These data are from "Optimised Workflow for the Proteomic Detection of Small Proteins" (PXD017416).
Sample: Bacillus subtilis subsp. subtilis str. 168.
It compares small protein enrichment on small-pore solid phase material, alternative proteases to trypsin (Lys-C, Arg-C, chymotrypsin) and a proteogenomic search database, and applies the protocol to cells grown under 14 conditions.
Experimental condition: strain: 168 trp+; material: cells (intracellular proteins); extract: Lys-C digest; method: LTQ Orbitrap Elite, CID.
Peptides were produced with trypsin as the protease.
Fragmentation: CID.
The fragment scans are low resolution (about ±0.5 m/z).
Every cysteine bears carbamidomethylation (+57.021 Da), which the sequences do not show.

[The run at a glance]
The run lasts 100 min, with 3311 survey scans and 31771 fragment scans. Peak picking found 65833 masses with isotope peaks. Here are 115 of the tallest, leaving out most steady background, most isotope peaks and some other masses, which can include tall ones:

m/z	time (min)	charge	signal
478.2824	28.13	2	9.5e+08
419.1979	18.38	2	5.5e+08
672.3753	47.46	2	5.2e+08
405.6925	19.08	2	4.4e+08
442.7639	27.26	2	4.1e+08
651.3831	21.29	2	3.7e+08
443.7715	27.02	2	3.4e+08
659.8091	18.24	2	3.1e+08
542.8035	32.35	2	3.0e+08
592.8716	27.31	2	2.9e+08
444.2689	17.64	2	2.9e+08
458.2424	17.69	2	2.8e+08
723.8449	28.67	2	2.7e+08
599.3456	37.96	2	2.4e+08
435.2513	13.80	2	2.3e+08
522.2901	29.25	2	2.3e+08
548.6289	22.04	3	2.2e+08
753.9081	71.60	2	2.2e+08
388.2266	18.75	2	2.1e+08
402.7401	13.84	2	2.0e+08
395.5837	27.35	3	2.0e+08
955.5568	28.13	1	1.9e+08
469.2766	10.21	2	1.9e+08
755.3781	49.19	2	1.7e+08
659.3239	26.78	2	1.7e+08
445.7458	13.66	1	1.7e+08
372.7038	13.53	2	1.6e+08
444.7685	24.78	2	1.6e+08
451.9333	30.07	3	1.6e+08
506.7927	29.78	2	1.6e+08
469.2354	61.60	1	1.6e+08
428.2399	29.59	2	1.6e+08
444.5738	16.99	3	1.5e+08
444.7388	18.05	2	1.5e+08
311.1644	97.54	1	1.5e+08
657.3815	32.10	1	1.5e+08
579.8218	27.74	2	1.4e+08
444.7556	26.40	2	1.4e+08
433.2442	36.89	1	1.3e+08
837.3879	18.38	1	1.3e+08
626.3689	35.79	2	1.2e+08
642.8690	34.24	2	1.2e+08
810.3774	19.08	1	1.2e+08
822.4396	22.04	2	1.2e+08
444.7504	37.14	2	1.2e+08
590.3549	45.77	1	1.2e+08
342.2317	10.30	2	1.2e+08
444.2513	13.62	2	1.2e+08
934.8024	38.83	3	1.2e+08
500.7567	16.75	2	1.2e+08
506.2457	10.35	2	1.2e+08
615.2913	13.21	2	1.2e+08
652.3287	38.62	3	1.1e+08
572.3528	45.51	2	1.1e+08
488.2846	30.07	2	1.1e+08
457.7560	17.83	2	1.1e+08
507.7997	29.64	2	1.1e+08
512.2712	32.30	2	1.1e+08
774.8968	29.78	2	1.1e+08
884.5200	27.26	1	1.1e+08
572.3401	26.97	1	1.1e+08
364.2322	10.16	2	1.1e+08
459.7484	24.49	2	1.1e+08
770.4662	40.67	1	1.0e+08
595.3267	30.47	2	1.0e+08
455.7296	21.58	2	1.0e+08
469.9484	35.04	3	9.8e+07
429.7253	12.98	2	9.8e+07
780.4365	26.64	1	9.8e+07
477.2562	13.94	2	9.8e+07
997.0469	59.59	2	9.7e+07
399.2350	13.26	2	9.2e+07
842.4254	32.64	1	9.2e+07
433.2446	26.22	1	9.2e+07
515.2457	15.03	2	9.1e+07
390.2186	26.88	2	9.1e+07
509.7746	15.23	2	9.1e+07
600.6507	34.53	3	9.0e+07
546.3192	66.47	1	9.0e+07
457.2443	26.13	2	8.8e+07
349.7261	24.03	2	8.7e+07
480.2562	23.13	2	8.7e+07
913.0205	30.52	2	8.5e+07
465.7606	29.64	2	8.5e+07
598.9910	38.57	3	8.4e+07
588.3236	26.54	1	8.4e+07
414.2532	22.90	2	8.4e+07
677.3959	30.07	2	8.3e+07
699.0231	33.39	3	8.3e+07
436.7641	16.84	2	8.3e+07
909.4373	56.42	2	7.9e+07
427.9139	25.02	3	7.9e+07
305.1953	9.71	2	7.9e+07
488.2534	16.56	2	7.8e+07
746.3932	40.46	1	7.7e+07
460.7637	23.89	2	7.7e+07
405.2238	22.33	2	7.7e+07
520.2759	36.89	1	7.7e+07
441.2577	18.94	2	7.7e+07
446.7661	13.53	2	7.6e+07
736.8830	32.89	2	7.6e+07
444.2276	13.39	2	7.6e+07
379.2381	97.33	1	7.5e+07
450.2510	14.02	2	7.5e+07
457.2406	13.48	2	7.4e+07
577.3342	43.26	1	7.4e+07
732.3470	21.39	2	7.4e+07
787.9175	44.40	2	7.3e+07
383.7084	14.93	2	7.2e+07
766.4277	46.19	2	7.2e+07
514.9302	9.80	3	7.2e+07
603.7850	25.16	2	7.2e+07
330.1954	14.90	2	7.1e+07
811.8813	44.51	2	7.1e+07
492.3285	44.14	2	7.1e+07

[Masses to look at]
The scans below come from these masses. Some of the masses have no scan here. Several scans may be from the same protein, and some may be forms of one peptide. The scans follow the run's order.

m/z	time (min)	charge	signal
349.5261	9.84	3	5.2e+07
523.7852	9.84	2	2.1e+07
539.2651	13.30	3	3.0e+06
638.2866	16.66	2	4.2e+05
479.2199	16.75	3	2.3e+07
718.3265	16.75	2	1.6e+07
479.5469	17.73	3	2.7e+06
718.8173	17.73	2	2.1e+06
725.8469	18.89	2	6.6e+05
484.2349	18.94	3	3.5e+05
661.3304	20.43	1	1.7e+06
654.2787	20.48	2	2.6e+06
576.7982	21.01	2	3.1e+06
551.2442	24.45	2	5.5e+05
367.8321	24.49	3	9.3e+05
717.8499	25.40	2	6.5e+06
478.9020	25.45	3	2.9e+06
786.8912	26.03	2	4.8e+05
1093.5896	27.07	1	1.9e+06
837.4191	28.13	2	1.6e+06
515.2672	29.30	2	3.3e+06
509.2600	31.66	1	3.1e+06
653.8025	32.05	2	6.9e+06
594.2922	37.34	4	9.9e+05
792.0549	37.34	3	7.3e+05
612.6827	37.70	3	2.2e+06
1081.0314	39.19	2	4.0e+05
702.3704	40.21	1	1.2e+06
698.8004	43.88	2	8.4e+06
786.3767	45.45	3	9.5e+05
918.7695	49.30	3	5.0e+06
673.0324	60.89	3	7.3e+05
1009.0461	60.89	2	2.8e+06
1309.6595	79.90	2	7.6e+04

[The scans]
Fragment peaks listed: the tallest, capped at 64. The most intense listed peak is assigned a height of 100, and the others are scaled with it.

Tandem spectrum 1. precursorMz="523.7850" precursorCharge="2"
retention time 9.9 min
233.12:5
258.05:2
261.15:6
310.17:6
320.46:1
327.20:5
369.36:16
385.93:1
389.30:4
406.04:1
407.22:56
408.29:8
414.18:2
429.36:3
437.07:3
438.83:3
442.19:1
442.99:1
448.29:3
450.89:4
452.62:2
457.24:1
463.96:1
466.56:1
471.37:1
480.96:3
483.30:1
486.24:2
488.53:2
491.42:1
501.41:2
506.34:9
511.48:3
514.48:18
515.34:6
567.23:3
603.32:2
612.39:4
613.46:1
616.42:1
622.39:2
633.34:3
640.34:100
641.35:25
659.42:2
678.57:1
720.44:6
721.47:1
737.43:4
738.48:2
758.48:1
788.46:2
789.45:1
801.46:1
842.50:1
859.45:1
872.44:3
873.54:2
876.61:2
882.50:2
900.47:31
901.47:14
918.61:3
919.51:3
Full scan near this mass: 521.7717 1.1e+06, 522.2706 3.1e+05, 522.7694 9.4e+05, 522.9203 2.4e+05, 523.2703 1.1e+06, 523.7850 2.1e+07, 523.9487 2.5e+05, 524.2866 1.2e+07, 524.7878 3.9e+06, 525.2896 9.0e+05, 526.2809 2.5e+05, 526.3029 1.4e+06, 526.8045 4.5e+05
Annotated peaks:
y3: 407.22
y5: 633.34
y7 2+: 438.83
b3: 327.20
b4: 414.18
b6: 640.34
b7: 737.43
b7 2+: 369.36
b8: 900.47
y3-H2O: 389.30
b6-H2O: 622.39
a6: 612.39
a8: 872.44
y3 13C: 408.29
b6 13C: 641.35
b7 13C: 738.48
b8 13C: 901.47
Call: AVRSPEPYK (secure)
Protein: Large ribosomal subunit protein uL6 (rplF, P46898)

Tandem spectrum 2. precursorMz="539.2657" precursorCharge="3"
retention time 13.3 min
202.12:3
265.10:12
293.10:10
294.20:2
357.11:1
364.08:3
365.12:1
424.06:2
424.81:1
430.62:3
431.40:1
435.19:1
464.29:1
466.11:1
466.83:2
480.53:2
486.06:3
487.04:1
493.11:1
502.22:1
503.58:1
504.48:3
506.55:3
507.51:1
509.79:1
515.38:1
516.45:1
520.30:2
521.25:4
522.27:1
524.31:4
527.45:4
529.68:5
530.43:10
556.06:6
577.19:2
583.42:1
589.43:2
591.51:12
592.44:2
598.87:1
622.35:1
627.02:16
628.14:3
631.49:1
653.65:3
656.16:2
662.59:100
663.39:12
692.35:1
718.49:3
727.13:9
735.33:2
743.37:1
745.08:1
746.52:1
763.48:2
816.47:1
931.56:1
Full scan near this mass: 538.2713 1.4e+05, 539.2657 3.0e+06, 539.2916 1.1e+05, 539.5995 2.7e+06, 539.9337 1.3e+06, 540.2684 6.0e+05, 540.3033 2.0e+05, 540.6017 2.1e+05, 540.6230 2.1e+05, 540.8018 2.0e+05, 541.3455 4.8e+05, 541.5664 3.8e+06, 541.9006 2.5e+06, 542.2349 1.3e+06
Annotated peaks:
y6: 656.16
y10 2+: 556.06
y11 2+: 591.51
y12 2+: 627.02
y13 2+: 662.59
y14 2+: 727.13
b2: 293.10
b3: 364.08
a2: 265.10
Call: YEAAAANRIGEAHDK (secure)
Protein: Diaminopimelate decarboxylase (lysA, P23630)

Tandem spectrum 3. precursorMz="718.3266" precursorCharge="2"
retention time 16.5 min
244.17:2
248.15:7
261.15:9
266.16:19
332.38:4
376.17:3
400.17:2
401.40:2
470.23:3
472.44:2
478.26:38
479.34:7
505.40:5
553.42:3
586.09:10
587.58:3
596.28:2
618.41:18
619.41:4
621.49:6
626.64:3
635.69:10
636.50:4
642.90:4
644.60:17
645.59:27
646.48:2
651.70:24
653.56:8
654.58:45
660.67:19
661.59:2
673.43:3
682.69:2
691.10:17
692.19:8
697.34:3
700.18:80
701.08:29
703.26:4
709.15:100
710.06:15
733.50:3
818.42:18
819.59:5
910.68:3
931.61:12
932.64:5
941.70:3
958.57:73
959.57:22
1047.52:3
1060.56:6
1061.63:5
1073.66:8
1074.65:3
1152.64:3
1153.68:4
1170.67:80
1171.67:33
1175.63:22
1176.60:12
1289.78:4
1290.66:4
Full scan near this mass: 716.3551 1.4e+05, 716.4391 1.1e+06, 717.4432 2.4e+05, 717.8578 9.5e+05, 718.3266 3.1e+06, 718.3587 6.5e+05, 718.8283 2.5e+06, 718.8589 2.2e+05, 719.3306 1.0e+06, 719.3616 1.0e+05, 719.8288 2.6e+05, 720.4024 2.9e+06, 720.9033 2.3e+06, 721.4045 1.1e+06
Annotated peaks:
y2: 261.15
y3: 376.17
y4: 505.40
y5: 618.41
y6: 733.50
y8: 958.57
y9: 1073.66
y10: 1170.67
y10 2+: 586.09
y11 2+: 654.58
b3: 266.16
b5: 478.26
b7: 703.26
b8: 818.42
b9: 931.61
b10: 1060.56
b11: 1175.63
y2-NH3: 244.17
y10-H2O: 1152.64
y10-NH3: 1153.68
b3-H2O: 248.15
b12 2+ or y11-H2O 2+: 645.59
parent-H2O 2+: 709.15
b5 13C: 479.34
y5 13C: 619.41
b8 13C: 819.59
b9 13C: 932.64
y8 13C: 959.57
b10 13C: 1061.63
y9 13C: 1074.65
y10 13C: 1171.67
b11 13C: 1176.60
Call: AGHPDPQDIEDNK (secure)
Protein: Uncharacterized protein YbyB (ybyB, O31441)

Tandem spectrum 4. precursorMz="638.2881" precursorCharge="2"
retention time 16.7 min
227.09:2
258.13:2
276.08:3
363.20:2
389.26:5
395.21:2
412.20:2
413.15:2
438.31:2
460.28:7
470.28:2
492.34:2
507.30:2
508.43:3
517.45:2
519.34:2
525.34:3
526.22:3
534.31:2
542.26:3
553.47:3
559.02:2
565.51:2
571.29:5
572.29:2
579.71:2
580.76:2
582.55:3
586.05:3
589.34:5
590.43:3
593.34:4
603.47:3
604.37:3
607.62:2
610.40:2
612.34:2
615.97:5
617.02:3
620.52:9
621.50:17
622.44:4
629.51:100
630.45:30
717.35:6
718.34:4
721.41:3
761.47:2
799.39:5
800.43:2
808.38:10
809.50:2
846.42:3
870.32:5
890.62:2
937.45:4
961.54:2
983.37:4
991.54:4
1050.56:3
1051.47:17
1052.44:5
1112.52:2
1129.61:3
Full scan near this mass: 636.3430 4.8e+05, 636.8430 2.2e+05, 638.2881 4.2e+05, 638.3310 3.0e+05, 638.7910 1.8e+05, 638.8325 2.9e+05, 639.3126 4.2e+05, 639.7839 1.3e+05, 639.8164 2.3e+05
Annotated peaks:
y2: 276.08
y3: 389.26
y4: 460.28
y5: 589.34
y6: 717.35
y7: 846.42
y2-H2O: 258.13
y5-H2O: 571.29
b4-H2O: 412.20
b4-NH3: 413.15
b5-NH3: 542.26
b8-NH3: 870.32
b9-NH3: 983.37
b10-NH3: 1112.52
parent-H2O 2+: 629.51
y5 13C: 590.43
Call: QGEDEQEALEK (secure)
Protein: HPr-like protein Crh (crh, O06976)

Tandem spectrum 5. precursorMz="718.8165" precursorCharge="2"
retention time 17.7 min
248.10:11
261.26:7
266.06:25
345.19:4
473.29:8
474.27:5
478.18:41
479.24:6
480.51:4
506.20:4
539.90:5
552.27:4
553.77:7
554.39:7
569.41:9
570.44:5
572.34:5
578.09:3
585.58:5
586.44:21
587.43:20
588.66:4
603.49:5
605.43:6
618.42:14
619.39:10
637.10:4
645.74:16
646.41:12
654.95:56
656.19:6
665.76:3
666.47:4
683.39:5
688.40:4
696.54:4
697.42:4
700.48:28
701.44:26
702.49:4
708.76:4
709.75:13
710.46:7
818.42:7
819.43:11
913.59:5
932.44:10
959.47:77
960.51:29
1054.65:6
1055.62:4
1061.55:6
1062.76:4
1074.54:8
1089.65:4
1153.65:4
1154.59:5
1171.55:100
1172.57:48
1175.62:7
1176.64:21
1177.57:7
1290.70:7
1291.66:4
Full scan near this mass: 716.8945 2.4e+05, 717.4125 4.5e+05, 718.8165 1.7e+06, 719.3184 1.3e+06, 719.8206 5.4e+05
Against scan 3, this peptide measures about 0.98 Da heavier. Shared peaks include that scan's b3, b5, y2, y5, y10 2+ and y11 2+.
Annotated peaks:
y2: 261.26
y5: 618.42
y8: 959.47
y9: 1074.54
y10: 1171.55
y10 2+: 586.44
y11 2+: 654.95
y12 2+: 683.39
b3: 266.06
b5: 478.18
b8: 819.43
b9: 932.44
b10: 1061.55
b11: 1176.64
y10-H2O: 1153.65
y10-NH3: 1154.59
b3-H2O: 248.10
b4-H2O: 345.19
b12 2+ or y11-H2O 2+: 645.74
parent-H2O 2+: 709.75
b5 13C: 479.24
y8 13C: 960.51
y10 13C: 1172.57
b11 13C: 1177.57
Call: AGHPDPQ(+0.98)DIEDNK (probable)
Protein: Uncharacterized protein YbyB (ybyB, O31441)

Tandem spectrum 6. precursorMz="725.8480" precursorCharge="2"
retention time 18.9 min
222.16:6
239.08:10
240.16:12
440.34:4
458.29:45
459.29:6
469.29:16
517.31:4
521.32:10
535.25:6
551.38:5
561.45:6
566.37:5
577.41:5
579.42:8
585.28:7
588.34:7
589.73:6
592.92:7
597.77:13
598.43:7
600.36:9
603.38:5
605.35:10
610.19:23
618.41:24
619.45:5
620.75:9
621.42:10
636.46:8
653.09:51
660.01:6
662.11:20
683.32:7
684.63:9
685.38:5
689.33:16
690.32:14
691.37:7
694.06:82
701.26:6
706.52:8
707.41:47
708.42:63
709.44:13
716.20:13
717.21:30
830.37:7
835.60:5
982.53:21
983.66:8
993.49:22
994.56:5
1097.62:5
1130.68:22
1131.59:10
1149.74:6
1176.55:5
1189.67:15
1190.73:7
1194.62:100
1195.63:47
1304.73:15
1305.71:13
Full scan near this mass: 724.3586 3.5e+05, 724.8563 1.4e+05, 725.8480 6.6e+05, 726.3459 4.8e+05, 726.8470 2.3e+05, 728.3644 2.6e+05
Annotated peaks:
y4: 458.29
y5: 605.35
y6: 706.52
y7: 835.60
y8: 982.53
y9: 1097.62
y10: 1194.62
y10 2+: 597.77
y11 2+: 662.11
b4: 469.29
b8: 993.49
b10: 1189.67
b11: 1304.73
y4-H2O: 440.34
y6-NH3: 689.33
y10-H2O: 1176.55
b2-H2O: 239.08
b2-NH3: 240.16
b11 2+ or y11-H2O 2+: 653.09
parent-H2O 2+: 717.21
y4 13C: 459.29
y8 13C: 983.66
b8 13C: 994.56
b10 13C: 1190.73
y10 13C: 1195.63
b11 13C: 1305.71
Call: KQPDM(+15.99)ETFPVDK (secure)
Protein: Uncharacterized protein YbyB (ybyB, O31441)

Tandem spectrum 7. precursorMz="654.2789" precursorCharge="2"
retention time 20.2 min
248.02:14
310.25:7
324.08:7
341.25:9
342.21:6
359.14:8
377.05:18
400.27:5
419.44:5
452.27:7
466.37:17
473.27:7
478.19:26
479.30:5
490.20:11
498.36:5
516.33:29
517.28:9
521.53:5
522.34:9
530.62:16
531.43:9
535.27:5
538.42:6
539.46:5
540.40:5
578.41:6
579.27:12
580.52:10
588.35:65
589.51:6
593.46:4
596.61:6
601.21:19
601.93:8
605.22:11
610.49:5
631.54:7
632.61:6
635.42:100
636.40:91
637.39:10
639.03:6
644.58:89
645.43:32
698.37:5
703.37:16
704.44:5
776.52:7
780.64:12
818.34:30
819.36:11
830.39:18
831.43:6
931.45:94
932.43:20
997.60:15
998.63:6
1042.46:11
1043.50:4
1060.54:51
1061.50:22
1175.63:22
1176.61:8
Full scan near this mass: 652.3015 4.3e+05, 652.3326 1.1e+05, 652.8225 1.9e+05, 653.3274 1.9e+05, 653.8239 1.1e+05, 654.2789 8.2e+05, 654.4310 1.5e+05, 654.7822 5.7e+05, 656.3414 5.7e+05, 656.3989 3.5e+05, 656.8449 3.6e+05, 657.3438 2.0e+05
Against scan 3, this peptide measures about 128.10 Da lighter. Shared peaks include scan 3's b5, b7, b8, b9, b10 and b11. Shifted by that mass: scan 3's y3 to 248.02 (y2 here), y4 to 377.05 (y3 here), y5 to 490.20 (y4 here), y6 to 605.22 (y5 here), y8 to 830.39 (y7 here).
Annotated peaks:
y2: 248.02
y3: 377.05
y4: 490.20
y5: 605.22
y7: 830.39
y9: 1042.46
b5: 478.19
b7: 703.37
b8: 818.34
b9: 931.45
b9 2+: 466.37
b10: 1060.54
b11: 1175.63
b11 2+: 588.35
y3-H2O: 359.14
y4-NH3: 473.27
b5 13C: 479.30
b7 13C: 704.44
b8 13C: 819.36
y7 13C: 831.43
b9 13C: 932.43
b10 13C: 1061.50
b11 13C: 1176.61
Call: AGHPDPQDIEDN (secure)
Protein: Uncharacterized protein YbyB (ybyB, O31441)

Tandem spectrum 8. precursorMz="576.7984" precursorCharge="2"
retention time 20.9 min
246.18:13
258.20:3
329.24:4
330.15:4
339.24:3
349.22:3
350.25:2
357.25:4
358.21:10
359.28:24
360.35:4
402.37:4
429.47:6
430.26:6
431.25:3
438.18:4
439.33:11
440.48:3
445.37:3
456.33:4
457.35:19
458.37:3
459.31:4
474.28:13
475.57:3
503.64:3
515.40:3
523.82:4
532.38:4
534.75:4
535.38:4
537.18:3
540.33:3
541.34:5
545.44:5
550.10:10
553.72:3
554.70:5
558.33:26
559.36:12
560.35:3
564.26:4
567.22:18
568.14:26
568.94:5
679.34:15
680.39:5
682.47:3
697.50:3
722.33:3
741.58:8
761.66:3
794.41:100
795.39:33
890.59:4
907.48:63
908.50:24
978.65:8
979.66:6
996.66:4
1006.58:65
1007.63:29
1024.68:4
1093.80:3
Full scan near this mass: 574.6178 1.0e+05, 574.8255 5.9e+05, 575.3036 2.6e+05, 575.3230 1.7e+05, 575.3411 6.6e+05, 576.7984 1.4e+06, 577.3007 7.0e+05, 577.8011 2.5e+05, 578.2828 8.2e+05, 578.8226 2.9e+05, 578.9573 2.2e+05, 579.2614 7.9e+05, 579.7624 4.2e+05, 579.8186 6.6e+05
Annotated peaks:
y2: 246.18
y3: 359.28
y4: 474.28
y8: 996.66
b5: 679.34
b6: 794.41
b7: 907.48
b8: 1006.58
y4-H2O: 456.33
y4-NH3: 457.35
a2: 258.20
parent-H2O 2+: 568.14
y3 13C: 360.35
y4-NH3 13C: 458.37
b5 13C: 680.39
b6 13C: 795.39
b7 13C: 908.50
b8 13C: 1007.63
Call: RETYEDIVK (secure)
Protein: Diaminopimelate decarboxylase (lysA, P23630)

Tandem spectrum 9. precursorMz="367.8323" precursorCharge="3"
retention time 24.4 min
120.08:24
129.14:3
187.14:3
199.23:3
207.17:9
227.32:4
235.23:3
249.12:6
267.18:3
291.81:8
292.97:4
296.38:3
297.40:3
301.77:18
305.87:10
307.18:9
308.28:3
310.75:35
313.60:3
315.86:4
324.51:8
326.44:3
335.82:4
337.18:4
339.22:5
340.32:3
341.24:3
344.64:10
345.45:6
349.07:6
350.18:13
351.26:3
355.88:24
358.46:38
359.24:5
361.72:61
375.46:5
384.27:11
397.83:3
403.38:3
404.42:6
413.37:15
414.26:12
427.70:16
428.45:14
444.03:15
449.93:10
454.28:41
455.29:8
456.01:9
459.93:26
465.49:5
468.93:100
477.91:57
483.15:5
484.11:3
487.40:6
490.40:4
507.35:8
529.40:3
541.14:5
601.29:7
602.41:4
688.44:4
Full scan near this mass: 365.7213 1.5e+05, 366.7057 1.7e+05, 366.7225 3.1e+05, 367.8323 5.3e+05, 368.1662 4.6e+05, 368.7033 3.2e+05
Annotated peaks:
y2: 307.18
y3: 454.28
y4: 601.29
y5: 688.44
y5 2+: 344.64
y6 2+: 413.37
y7 2+: 477.91
b5 2+: 324.51
immonium F: 120.08
y3 13C: 455.29
Call: FEHSFFCK (secure)
Protein: Sulfate adenylyltransferase (sat, O34764)

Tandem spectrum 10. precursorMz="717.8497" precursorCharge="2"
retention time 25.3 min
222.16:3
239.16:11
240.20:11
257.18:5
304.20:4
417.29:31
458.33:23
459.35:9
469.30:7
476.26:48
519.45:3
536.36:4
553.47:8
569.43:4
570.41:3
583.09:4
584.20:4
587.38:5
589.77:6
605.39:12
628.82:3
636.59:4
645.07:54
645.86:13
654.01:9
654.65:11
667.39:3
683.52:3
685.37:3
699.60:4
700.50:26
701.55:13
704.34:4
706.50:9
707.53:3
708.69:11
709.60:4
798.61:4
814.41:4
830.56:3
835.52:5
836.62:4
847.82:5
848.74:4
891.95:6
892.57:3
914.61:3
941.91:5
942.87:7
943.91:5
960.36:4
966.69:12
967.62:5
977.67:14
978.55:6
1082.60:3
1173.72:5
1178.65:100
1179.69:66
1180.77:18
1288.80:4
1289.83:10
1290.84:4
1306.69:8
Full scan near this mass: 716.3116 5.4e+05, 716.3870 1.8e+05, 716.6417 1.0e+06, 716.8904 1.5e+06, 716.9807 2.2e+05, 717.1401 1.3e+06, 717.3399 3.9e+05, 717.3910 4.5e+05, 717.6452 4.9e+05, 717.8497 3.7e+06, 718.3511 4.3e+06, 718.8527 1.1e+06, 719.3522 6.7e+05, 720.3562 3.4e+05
Relative to scan 6, this peptide measures about 16.00 Da lighter. Recurring here: that scan's b4, y4, y5, y6 and y7. Shifted by that mass, divided by the ion's charge: that scan's b8 to 977.67, b10 to 1173.72, y8 to 966.69, y10 to 1178.65, y11 2+ to 654.01.
Annotated peaks:
y4: 458.33
y5: 605.39
y6: 706.50
y7: 835.52
y8: 966.69
y10: 1178.65
y11: 1306.69
y11 2+: 654.01
b2: 257.18
b4: 469.30
b7: 830.56
b8: 977.67
b10: 1173.72
b2-H2O: 239.16
b11 2+ or y11-H2O 2+: 645.07
parent-H2O 2+: 708.69
y4 13C: 459.35
y6 13C: 707.53
y8 13C: 967.62
b8 13C: 978.55
y10 13C: 1179.69
Call: KQPDMETFPVDK (secure)
Protein: Uncharacterized protein YbyB (ybyB, O31441)

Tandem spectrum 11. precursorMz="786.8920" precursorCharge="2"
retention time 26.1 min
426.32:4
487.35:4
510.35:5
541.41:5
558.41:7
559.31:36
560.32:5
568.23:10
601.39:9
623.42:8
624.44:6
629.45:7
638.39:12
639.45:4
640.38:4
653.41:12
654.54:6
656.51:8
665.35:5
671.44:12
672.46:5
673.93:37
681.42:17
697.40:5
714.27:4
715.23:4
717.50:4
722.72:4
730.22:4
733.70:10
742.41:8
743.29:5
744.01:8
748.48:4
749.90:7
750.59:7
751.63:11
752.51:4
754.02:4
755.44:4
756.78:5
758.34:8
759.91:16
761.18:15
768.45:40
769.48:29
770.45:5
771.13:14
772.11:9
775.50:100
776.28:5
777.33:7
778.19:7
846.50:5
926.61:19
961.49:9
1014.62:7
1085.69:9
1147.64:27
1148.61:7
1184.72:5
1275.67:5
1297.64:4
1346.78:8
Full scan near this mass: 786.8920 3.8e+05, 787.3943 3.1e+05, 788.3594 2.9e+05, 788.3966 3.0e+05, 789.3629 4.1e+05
Annotated peaks:
y6: 717.50
y7: 846.50
y8: 961.49
y10: 1147.64
y11: 1275.67
y11 2+: 638.39
y12: 1346.78
y12 2+: 673.93
b4: 426.32
b11: 1184.72
b12: 1297.64
a10: 1085.69
y10 13C: 1148.61
Call: LIAQGEDEQEALEK (secure)
Protein: HPr-like protein Crh (crh, O06976)

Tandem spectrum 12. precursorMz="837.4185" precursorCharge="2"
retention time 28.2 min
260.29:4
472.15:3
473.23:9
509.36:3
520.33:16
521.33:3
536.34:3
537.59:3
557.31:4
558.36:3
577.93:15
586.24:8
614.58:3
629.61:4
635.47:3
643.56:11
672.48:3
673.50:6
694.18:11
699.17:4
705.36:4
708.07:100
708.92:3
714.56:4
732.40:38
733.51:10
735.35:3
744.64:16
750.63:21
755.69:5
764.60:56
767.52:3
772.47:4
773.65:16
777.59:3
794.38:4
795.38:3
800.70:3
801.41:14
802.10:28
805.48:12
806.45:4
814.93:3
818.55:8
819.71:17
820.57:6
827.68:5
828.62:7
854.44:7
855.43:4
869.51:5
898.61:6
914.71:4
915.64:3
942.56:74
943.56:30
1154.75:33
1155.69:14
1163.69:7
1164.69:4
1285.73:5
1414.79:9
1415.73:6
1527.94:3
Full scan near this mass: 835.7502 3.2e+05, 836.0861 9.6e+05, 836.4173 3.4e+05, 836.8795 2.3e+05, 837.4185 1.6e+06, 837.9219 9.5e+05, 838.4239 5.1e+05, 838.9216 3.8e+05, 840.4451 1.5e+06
Annotated peaks:
y2: 260.29
y4: 520.33
y5: 635.47
y6: 732.40
y7: 869.51
y12 2+: 744.64
b5: 557.31
b7: 805.48
b8: 942.56
b10: 1154.75
b10 2+: 577.93
b11: 1285.73
b11 2+: 643.56
b12: 1414.79
b12 2+: 708.07
b13 2+: 764.60
a7: 777.59
parent-H2O 2+: 828.62
y4 13C: 521.33
y6 13C: 733.51
b7 13C: 806.45
b8 13C: 943.56
b10 13C: 1155.69
b12 13C: 1415.73
Call: GELTRTFHPDMEIK (secure)
Protein: Large ribosomal subunit protein uL6 (rplF, P46898)

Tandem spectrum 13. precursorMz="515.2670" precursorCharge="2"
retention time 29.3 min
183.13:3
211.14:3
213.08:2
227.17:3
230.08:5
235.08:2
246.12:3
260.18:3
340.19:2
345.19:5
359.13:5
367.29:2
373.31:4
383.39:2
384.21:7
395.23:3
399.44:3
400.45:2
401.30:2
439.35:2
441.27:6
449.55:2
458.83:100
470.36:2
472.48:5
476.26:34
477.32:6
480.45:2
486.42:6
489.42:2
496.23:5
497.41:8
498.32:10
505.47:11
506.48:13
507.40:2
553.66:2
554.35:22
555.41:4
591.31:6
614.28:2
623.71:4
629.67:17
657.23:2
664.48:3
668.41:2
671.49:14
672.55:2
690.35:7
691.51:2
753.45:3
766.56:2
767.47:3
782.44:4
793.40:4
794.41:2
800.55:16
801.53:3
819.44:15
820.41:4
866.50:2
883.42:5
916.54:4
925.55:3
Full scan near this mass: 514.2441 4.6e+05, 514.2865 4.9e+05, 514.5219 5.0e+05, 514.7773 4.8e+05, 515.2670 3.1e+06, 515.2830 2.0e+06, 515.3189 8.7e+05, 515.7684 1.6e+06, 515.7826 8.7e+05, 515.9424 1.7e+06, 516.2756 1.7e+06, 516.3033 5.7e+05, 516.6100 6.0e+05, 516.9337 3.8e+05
Annotated peaks:
y4: 476.26
y5: 591.31
y6: 690.35
y7: 819.44
y8: 916.54
y8 2+: 458.83
b2: 211.14
b3: 340.19
b4: 439.35
b5: 554.35
b7: 782.44
b8: 883.42
a2: 183.13
parent-H2O 2+: 506.48
y4 13C: 477.32
b5 13C: 555.41
y6 13C: 691.51
y7 13C: 820.41
Call: LPEVDPMTK (secure)
Protein: Spore coat protein W (cotW, Q08310)

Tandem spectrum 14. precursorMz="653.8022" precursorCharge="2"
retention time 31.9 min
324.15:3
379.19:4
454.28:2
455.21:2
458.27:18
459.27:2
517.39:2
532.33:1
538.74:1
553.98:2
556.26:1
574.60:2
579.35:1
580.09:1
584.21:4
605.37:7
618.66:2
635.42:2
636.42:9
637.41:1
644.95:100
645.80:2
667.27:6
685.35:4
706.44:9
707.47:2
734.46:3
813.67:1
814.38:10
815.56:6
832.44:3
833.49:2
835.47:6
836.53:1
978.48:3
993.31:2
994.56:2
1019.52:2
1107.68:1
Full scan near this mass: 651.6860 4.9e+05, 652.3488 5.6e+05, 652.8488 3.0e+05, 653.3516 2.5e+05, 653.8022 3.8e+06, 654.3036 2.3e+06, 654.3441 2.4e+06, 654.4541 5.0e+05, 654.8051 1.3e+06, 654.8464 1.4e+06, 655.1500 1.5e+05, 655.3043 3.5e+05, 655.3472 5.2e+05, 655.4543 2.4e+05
Against scan 10, the neutral mass is about 128.10 Da lighter. The peaks in common include scan 10's y4, y5, y6 and y7.
Annotated peaks:
y4: 458.27
y5: 605.37
y6: 706.44
y7: 835.47
b3-NH3: 324.15
b5-NH3: 584.21
b6-NH3: 685.35
b7-NH3: 832.44
parent-H2O 2+: 644.95
y4 13C: 459.27
y6 13C: 707.47
y7 13C: 836.53
Call: QPDMETFPVDK (probable)
Protein: Uncharacterized protein YbyB (ybyB, O31441)

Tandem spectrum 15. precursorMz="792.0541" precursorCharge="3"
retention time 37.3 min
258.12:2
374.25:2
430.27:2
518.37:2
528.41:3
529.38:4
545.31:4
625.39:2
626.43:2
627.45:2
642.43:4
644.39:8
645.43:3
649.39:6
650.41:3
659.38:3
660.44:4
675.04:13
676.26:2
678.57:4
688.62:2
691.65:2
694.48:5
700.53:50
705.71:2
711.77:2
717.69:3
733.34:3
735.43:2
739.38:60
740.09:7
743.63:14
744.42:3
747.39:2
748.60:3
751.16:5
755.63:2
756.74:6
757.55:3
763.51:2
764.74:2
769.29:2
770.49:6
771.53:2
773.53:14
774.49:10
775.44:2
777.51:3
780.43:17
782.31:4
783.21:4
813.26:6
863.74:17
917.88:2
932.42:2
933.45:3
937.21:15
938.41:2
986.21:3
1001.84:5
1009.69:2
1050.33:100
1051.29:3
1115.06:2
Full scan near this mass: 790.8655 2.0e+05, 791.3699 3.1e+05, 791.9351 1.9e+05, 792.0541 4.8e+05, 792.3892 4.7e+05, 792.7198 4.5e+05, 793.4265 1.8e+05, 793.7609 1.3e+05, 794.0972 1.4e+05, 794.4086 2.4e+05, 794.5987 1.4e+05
Annotated peaks:
y10 2+: 626.43
y11 2+: 675.04
y12 2+: 739.38
y14 2+: 863.74
y15 2+: 937.21
b5: 649.39
b6-NH3: 733.34
y17 3+ or b17 3+: 700.53
b18 3+ or y18-H2O 3+: 743.63
y17 2+ or b17 2+: 1050.33
b5 13C: 650.41
Call: QFPEFTFEPSETRRQFAEK (secure)
Protein: Sulfate adenylyltransferase (sat, O34764)

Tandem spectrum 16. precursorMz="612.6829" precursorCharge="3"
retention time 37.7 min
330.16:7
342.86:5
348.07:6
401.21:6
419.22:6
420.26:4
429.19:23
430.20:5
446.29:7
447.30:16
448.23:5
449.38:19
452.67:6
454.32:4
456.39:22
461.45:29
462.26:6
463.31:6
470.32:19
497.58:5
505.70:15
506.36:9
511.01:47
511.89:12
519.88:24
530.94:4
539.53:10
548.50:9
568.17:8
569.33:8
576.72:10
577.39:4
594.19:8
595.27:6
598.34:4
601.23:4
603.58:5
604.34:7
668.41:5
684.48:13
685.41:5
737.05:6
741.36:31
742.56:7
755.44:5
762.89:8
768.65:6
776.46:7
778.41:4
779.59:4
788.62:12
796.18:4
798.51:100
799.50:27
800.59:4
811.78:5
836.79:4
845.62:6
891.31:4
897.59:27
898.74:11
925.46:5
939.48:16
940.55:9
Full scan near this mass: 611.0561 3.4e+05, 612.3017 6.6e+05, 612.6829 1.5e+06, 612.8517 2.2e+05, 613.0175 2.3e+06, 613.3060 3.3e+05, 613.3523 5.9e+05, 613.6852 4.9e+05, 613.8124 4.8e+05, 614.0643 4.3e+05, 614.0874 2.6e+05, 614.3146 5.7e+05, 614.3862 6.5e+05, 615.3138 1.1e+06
Annotated peaks:
y6: 684.48
y7: 741.36
y8: 798.51
y9: 897.59
y9 2+: 449.38
y10 2+: 530.94
y15 2+: 788.62
b7: 776.46
b8: 939.48
b8 2+: 470.32
b9 2+: 519.88
b10 2+: 548.50
b11 2+: 576.72
b16 2+: 845.62
y4-H2O: 456.39
b3-H2O: 330.16
b8-H2O 2+: 461.45
b9-H2O 2+: 511.01
b10-H2O 2+: 539.53
y6 13C: 685.41
y7 13C: 742.56
y8 13C: 799.50
y9 13C: 898.74
b8 13C: 940.55
Call: LFSRGNTYVGGPITLIK (secure)
Protein: Sulfate adenylyltransferase (sat, O34764)

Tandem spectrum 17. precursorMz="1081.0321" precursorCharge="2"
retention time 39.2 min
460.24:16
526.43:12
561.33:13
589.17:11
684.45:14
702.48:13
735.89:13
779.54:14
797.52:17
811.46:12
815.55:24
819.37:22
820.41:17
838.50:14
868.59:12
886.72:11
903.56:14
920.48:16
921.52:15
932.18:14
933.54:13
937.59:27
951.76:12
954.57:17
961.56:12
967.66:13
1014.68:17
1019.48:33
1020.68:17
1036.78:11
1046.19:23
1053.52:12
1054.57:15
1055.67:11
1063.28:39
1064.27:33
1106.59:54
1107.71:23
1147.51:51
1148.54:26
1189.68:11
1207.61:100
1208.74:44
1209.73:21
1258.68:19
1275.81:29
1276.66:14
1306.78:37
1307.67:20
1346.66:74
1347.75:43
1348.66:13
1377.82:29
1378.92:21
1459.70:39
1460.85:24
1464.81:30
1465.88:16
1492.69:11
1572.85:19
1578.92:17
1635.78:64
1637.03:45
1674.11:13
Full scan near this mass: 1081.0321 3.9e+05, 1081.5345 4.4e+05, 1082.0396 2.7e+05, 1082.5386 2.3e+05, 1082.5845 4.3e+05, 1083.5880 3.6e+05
Compared with scan 11, this peptide measures about 588.28 Da heavier. Recurring here: that scan's y8, y10 and y12. Moved by the same mass: scan 11's b4 to 1014.68 (b10 here).
Annotated peaks:
y8: 961.56
y10: 1147.51
y12: 1346.66
y13: 1459.70
y14: 1572.85
y17 2+: 951.76
b7: 702.48
b8: 815.55
b10: 1014.68
b7-H2O: 684.45
b8-H2O: 797.52
b9-H2O: 868.59
b11-H2O: 1053.52
b11-NH3: 1054.57
a6: 561.33
y4 or a5: 460.24
b11-NH3 13C: 1055.67
y10 13C: 1148.54
y12 13C: 1347.75
y13 13C: 1460.85
Call: TGTEVTLIAQGEDEQEALEK (secure)
Protein: HPr-like protein Crh (crh, O06976)

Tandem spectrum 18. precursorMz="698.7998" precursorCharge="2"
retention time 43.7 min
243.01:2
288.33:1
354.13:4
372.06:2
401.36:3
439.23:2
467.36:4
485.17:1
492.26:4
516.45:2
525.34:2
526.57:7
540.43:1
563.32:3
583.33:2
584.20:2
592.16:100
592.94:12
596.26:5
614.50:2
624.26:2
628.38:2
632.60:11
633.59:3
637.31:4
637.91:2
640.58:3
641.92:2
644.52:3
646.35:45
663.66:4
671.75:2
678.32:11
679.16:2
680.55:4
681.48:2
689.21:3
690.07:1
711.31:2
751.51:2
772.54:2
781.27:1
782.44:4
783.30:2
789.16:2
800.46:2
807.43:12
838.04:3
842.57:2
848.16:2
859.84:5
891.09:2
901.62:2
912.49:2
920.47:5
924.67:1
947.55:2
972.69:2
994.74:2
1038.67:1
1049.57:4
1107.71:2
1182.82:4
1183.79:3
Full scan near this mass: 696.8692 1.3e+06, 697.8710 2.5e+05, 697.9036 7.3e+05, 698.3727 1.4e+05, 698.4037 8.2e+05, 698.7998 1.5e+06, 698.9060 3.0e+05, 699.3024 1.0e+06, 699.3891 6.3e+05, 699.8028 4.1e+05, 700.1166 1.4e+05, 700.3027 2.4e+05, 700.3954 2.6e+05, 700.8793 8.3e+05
Annotated peaks: -
Call: not identified

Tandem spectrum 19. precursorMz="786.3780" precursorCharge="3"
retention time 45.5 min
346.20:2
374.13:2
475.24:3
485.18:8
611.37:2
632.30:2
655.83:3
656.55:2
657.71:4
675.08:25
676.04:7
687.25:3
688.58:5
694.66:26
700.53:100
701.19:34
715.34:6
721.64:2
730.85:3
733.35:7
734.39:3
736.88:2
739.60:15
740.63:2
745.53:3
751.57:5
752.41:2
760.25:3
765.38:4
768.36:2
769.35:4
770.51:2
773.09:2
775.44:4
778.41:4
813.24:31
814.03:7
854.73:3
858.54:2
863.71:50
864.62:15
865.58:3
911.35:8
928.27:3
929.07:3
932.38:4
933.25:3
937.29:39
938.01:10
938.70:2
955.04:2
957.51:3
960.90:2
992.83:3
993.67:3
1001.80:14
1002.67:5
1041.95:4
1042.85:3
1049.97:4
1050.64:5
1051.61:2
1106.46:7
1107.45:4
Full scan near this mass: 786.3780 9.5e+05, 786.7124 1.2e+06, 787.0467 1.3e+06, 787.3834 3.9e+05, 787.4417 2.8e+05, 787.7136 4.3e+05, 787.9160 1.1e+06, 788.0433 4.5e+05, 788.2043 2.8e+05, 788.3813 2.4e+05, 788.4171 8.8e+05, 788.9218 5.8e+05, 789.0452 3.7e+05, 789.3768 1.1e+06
Compared with scan 15, the neutral mass is about 17.03 Da lighter. The peaks in common include that scan's y11 2+, y12 2+, y14 2+ and y15 2+. Moved by the same mass: scan 15's b5 to 632.30.
Annotated peaks:
y6: 778.41
y11 2+: 675.08
y12 2+: 739.60
y13 2+: 813.24
y14 2+: 863.71
y15 2+: 937.29
y16 2+: 1001.80
y17 2+: 1049.97
y17 3+: 700.53
b4: 485.18
b5: 632.30
b6: 733.35
b9: 1106.46
b6-H2O: 715.34
b17 3+ or y17-H2O 3+: 694.66
b6 13C: 734.39
b9 13C: 1107.45
Call: (-17.03)-QFPEFTFEPSETRRQFAEK (secure)
Protein: Sulfate adenylyltransferase (sat, O34764)

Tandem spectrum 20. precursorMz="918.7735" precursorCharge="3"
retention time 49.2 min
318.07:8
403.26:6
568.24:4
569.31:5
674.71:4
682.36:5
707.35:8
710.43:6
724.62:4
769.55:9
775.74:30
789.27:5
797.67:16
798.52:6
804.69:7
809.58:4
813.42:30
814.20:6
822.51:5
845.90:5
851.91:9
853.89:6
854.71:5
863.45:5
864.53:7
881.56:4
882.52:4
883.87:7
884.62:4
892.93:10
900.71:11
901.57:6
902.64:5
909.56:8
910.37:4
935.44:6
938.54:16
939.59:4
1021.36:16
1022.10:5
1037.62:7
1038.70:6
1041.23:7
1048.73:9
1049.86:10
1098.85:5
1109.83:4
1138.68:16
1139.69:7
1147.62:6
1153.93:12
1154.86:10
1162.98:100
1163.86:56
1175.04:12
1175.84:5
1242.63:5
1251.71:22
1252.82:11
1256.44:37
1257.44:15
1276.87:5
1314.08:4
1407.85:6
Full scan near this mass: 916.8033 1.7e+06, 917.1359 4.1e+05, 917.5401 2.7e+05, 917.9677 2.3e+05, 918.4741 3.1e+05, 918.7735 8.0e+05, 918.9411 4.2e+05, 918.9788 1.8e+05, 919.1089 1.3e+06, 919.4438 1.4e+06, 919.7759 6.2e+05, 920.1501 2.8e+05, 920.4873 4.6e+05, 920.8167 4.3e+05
Annotated peaks:
y5: 707.35
y6: 822.51
y7: 935.44
y8: 1048.73
y9: 1147.62
y16 2+: 1021.36
y19 2+: 1162.98
y19 3+: 775.74
y21 2+: 1276.87
y21 3+: 851.91
b3: 318.07
b8: 813.42
b15 2+: 853.89
b20 2+: 1175.04
b21 2+: 1256.44
y19-H2O 3+: 769.55
y19-H2O 2+ or y19-NH3 2+: 1153.93
Call: SDDIPADVRMESYQVLLDHYYPK (secure)
Protein: Sulfate adenylyltransferase (sat, O34764)

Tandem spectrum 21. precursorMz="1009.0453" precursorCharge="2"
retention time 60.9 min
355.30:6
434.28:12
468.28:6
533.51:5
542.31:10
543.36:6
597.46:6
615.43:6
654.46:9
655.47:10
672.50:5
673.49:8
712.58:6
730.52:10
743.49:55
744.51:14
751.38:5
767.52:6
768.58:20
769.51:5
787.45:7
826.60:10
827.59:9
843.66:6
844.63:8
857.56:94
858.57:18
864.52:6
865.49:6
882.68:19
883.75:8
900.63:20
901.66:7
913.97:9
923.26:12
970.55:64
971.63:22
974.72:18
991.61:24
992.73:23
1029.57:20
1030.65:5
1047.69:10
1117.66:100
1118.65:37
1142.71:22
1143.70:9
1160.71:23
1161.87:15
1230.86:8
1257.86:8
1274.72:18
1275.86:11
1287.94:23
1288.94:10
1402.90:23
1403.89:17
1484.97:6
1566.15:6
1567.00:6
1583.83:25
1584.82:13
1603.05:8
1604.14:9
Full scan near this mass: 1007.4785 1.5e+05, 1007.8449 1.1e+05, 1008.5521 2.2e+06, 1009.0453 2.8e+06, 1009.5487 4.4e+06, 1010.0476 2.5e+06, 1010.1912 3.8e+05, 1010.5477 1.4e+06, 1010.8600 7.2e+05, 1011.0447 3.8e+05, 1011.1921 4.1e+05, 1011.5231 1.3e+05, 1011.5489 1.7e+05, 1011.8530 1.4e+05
Annotated peaks:
y4: 434.28
y5: 533.51
y7: 743.49
y8: 857.56
y9: 970.55
y10: 1117.66
y11: 1230.86
y12: 1287.94
y13: 1402.90
y14 2+: 751.38
y15: 1603.05
y17 2+: 923.26
b6: 615.43
b7: 730.52
b8: 787.45
b9: 900.63
b10: 1047.69
b11: 1160.71
b12: 1274.72
b15: 1583.83
b6-H2O: 597.46
b10-H2O: 1029.57
b11-H2O: 1142.71
y7 13C: 744.51
y8 13C: 858.57
b9 13C: 901.66
y9 13C: 971.63
b10-H2O 13C: 1030.65
y10 13C: 1118.65
b11-H2O 13C: 1143.70
b11 13C: 1161.87
b12 13C: 1275.86
y12 13C: 1288.94
y13 13C: 1403.89
b15 13C: 1584.82
y15 13C: 1604.14
Call: TALETVDGLFLNPLVGETK (secure)
Protein: Sulfate adenylyltransferase (sat, O34764)

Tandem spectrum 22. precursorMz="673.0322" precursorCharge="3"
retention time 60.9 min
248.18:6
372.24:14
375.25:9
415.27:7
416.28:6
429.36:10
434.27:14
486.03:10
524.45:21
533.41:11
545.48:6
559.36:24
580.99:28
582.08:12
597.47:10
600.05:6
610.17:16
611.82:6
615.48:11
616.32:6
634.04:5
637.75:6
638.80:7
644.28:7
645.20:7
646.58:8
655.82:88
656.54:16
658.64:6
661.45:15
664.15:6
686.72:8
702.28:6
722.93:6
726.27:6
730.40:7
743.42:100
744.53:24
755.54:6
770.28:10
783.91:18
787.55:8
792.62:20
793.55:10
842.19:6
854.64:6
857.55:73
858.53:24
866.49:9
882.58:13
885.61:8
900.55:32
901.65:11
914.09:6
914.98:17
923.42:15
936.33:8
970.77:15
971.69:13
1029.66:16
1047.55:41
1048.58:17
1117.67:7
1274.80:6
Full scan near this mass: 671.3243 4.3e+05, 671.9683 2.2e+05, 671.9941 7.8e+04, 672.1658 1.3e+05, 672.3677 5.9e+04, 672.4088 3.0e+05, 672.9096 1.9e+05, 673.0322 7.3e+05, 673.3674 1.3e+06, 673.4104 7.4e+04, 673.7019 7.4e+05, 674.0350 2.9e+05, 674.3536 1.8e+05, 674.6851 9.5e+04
Same neutral mass as scan 21, at another charge and at about the same time. The peaks in common include that scan's b10, b12, y4, y5, y7, y8, y10 and y17 2+.
Annotated peaks:
y2: 248.18
y4: 434.27
y5: 533.41
y7: 743.42
y7 2+: 372.24
y8: 857.55
y8 2+: 429.36
y9 2+: 486.03
y10: 1117.67
y10 2+: 559.36
y12 2+: 644.28
y16 2+: 866.49
y17 2+: 923.42
b4: 415.27
b6: 615.48
b7: 730.40
b8: 787.55
b9: 900.55
b10: 1047.55
b10 2+: 524.45
b11 2+: 580.99
b12: 1274.80
b15 2+: 792.62
b17 2+: 885.61
b18 2+: 936.33
y17-H2O 2+: 914.09
b6-H2O: 597.47
y7 13C: 744.53
y8 13C: 858.53
b9 13C: 901.65
b10 13C: 1048.58
Call: TALETVDGLFLNPLVGETK (secure)
Protein: Sulfate adenylyltransferase (sat, O34764)

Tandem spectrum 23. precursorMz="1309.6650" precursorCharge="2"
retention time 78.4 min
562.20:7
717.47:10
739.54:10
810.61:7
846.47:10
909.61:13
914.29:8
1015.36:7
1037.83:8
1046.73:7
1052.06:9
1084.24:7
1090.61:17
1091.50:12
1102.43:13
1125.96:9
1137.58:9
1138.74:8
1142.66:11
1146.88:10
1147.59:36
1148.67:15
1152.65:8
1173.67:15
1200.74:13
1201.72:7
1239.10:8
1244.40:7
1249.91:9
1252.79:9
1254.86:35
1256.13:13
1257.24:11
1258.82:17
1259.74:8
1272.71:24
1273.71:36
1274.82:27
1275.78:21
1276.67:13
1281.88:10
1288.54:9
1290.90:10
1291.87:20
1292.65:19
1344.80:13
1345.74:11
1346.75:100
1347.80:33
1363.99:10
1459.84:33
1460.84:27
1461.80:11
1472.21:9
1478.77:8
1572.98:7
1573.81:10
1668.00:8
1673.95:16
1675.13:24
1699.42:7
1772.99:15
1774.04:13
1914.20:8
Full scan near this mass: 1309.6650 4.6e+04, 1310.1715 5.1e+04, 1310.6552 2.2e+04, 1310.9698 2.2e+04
Against scan 17, the neutral mass is about 457.27 Da heavier. Shared peaks include that scan's y10, y12, y13 and y14. Moved by the same mass: scan 17's b8 to 1272.71 (b13 here).
Annotated peaks:
y9: 1090.61
y10: 1147.59
y12: 1346.75
y13: 1459.84
y14: 1572.98
y15: 1673.95
b11: 1046.73
b13: 1272.71
y23-H2O 2+: 1200.74
b13-H2O: 1254.86
y6 or b8: 717.47
y7 or b9: 846.47
y16 or b18: 1772.99
y9 13C: 1091.50
y10 13C: 1148.67
y12 13C: 1347.80
y13 13C: 1460.84
Call: SLAVSTGTEVTLIAQGEDEQEALEK (probable)
Protein: HPr-like protein Crh (crh, O06976)

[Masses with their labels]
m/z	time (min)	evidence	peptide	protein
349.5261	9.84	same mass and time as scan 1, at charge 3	AVRSPEPYK	rplF
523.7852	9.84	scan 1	AVRSPEPYK	rplF
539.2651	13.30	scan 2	YEAAAANRIGEAHDK	lysA
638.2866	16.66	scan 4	QGEDEQEALEK	crh
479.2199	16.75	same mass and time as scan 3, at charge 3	AGHPDPQDIEDNK	ybyB
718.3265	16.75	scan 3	AGHPDPQDIEDNK	ybyB
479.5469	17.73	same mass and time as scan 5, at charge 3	AGHPDPQ(+0.98)DIEDNK	ybyB
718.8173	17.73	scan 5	AGHPDPQ(+0.98)DIEDNK	ybyB
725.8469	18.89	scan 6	KQPDM(+15.99)ETFPVDK	ybyB
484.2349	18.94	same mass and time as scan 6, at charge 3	KQPDM(+15.99)ETFPVDK	ybyB
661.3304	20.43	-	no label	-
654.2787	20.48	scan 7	AGHPDPQDIEDN	ybyB
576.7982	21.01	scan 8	RETYEDIVK	lysA
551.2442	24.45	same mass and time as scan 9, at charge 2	FEHSFFCK	sat
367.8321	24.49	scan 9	FEHSFFCK	sat
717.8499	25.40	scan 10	KQPDMETFPVDK	ybyB
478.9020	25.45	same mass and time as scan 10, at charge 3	KQPDMETFPVDK	ybyB
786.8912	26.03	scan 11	LIAQGEDEQEALEK	crh
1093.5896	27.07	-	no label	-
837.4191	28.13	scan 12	GELTRTFHPDMEIK	rplF
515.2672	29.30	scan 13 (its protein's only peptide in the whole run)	LPEVDPMTK	cotW (rests on one peptide)
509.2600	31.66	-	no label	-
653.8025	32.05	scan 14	QPDMETFPVDK	ybyB
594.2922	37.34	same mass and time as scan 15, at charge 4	QFPEFTFEPSETRRQFAEK	sat
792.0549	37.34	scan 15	QFPEFTFEPSETRRQFAEK	sat
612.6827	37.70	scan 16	LFSRGNTYVGGPITLIK	sat
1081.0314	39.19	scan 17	TGTEVTLIAQGEDEQEALEK	crh
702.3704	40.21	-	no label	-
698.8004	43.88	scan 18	no label	-
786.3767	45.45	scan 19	(-17.03)-QFPEFTFEPSETRRQFAEK	sat
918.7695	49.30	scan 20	SDDIPADVRMESYQVLLDHYYPK	sat
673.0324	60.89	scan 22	TALETVDGLFLNPLVGETK	sat
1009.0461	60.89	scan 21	TALETVDGLFLNPLVGETK	sat
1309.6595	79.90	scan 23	SLAVSTGTEVTLIAQGEDEQEALEK	crh

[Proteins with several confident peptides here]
- Scans 1 and 12: 2 peptides of Large ribosomal subunit protein uL6 (rplF, P46898). These scans cover residues 32-45 and 151-159 of its 179 residues.
- Scans 2 and 8: 2 peptides of Diaminopimelate decarboxylase (lysA, P23630). These scans cover residues 338-352 and 420-428 of its 439 residues.
- Scans 3, 5, 6, 7, 10 and 14: 4 peptides of Uncharacterized protein YbyB (ybyB, O31441). These scans cover residues 44-68 of its 86 residues.
- Scans 4, 11, 17 and 23: 4 peptides of HPr-like protein Crh (crh, O06976). These scans cover residues 52-76 of its 85 residues.
- Scans 9, 15, 16, 19, 20, 21 and 22: 5 peptides of Sulfate adenylyltransferase (sat, O34764). These scans cover residues 137-153, 158-176, 200-241 and 313-320 of its 382 residues.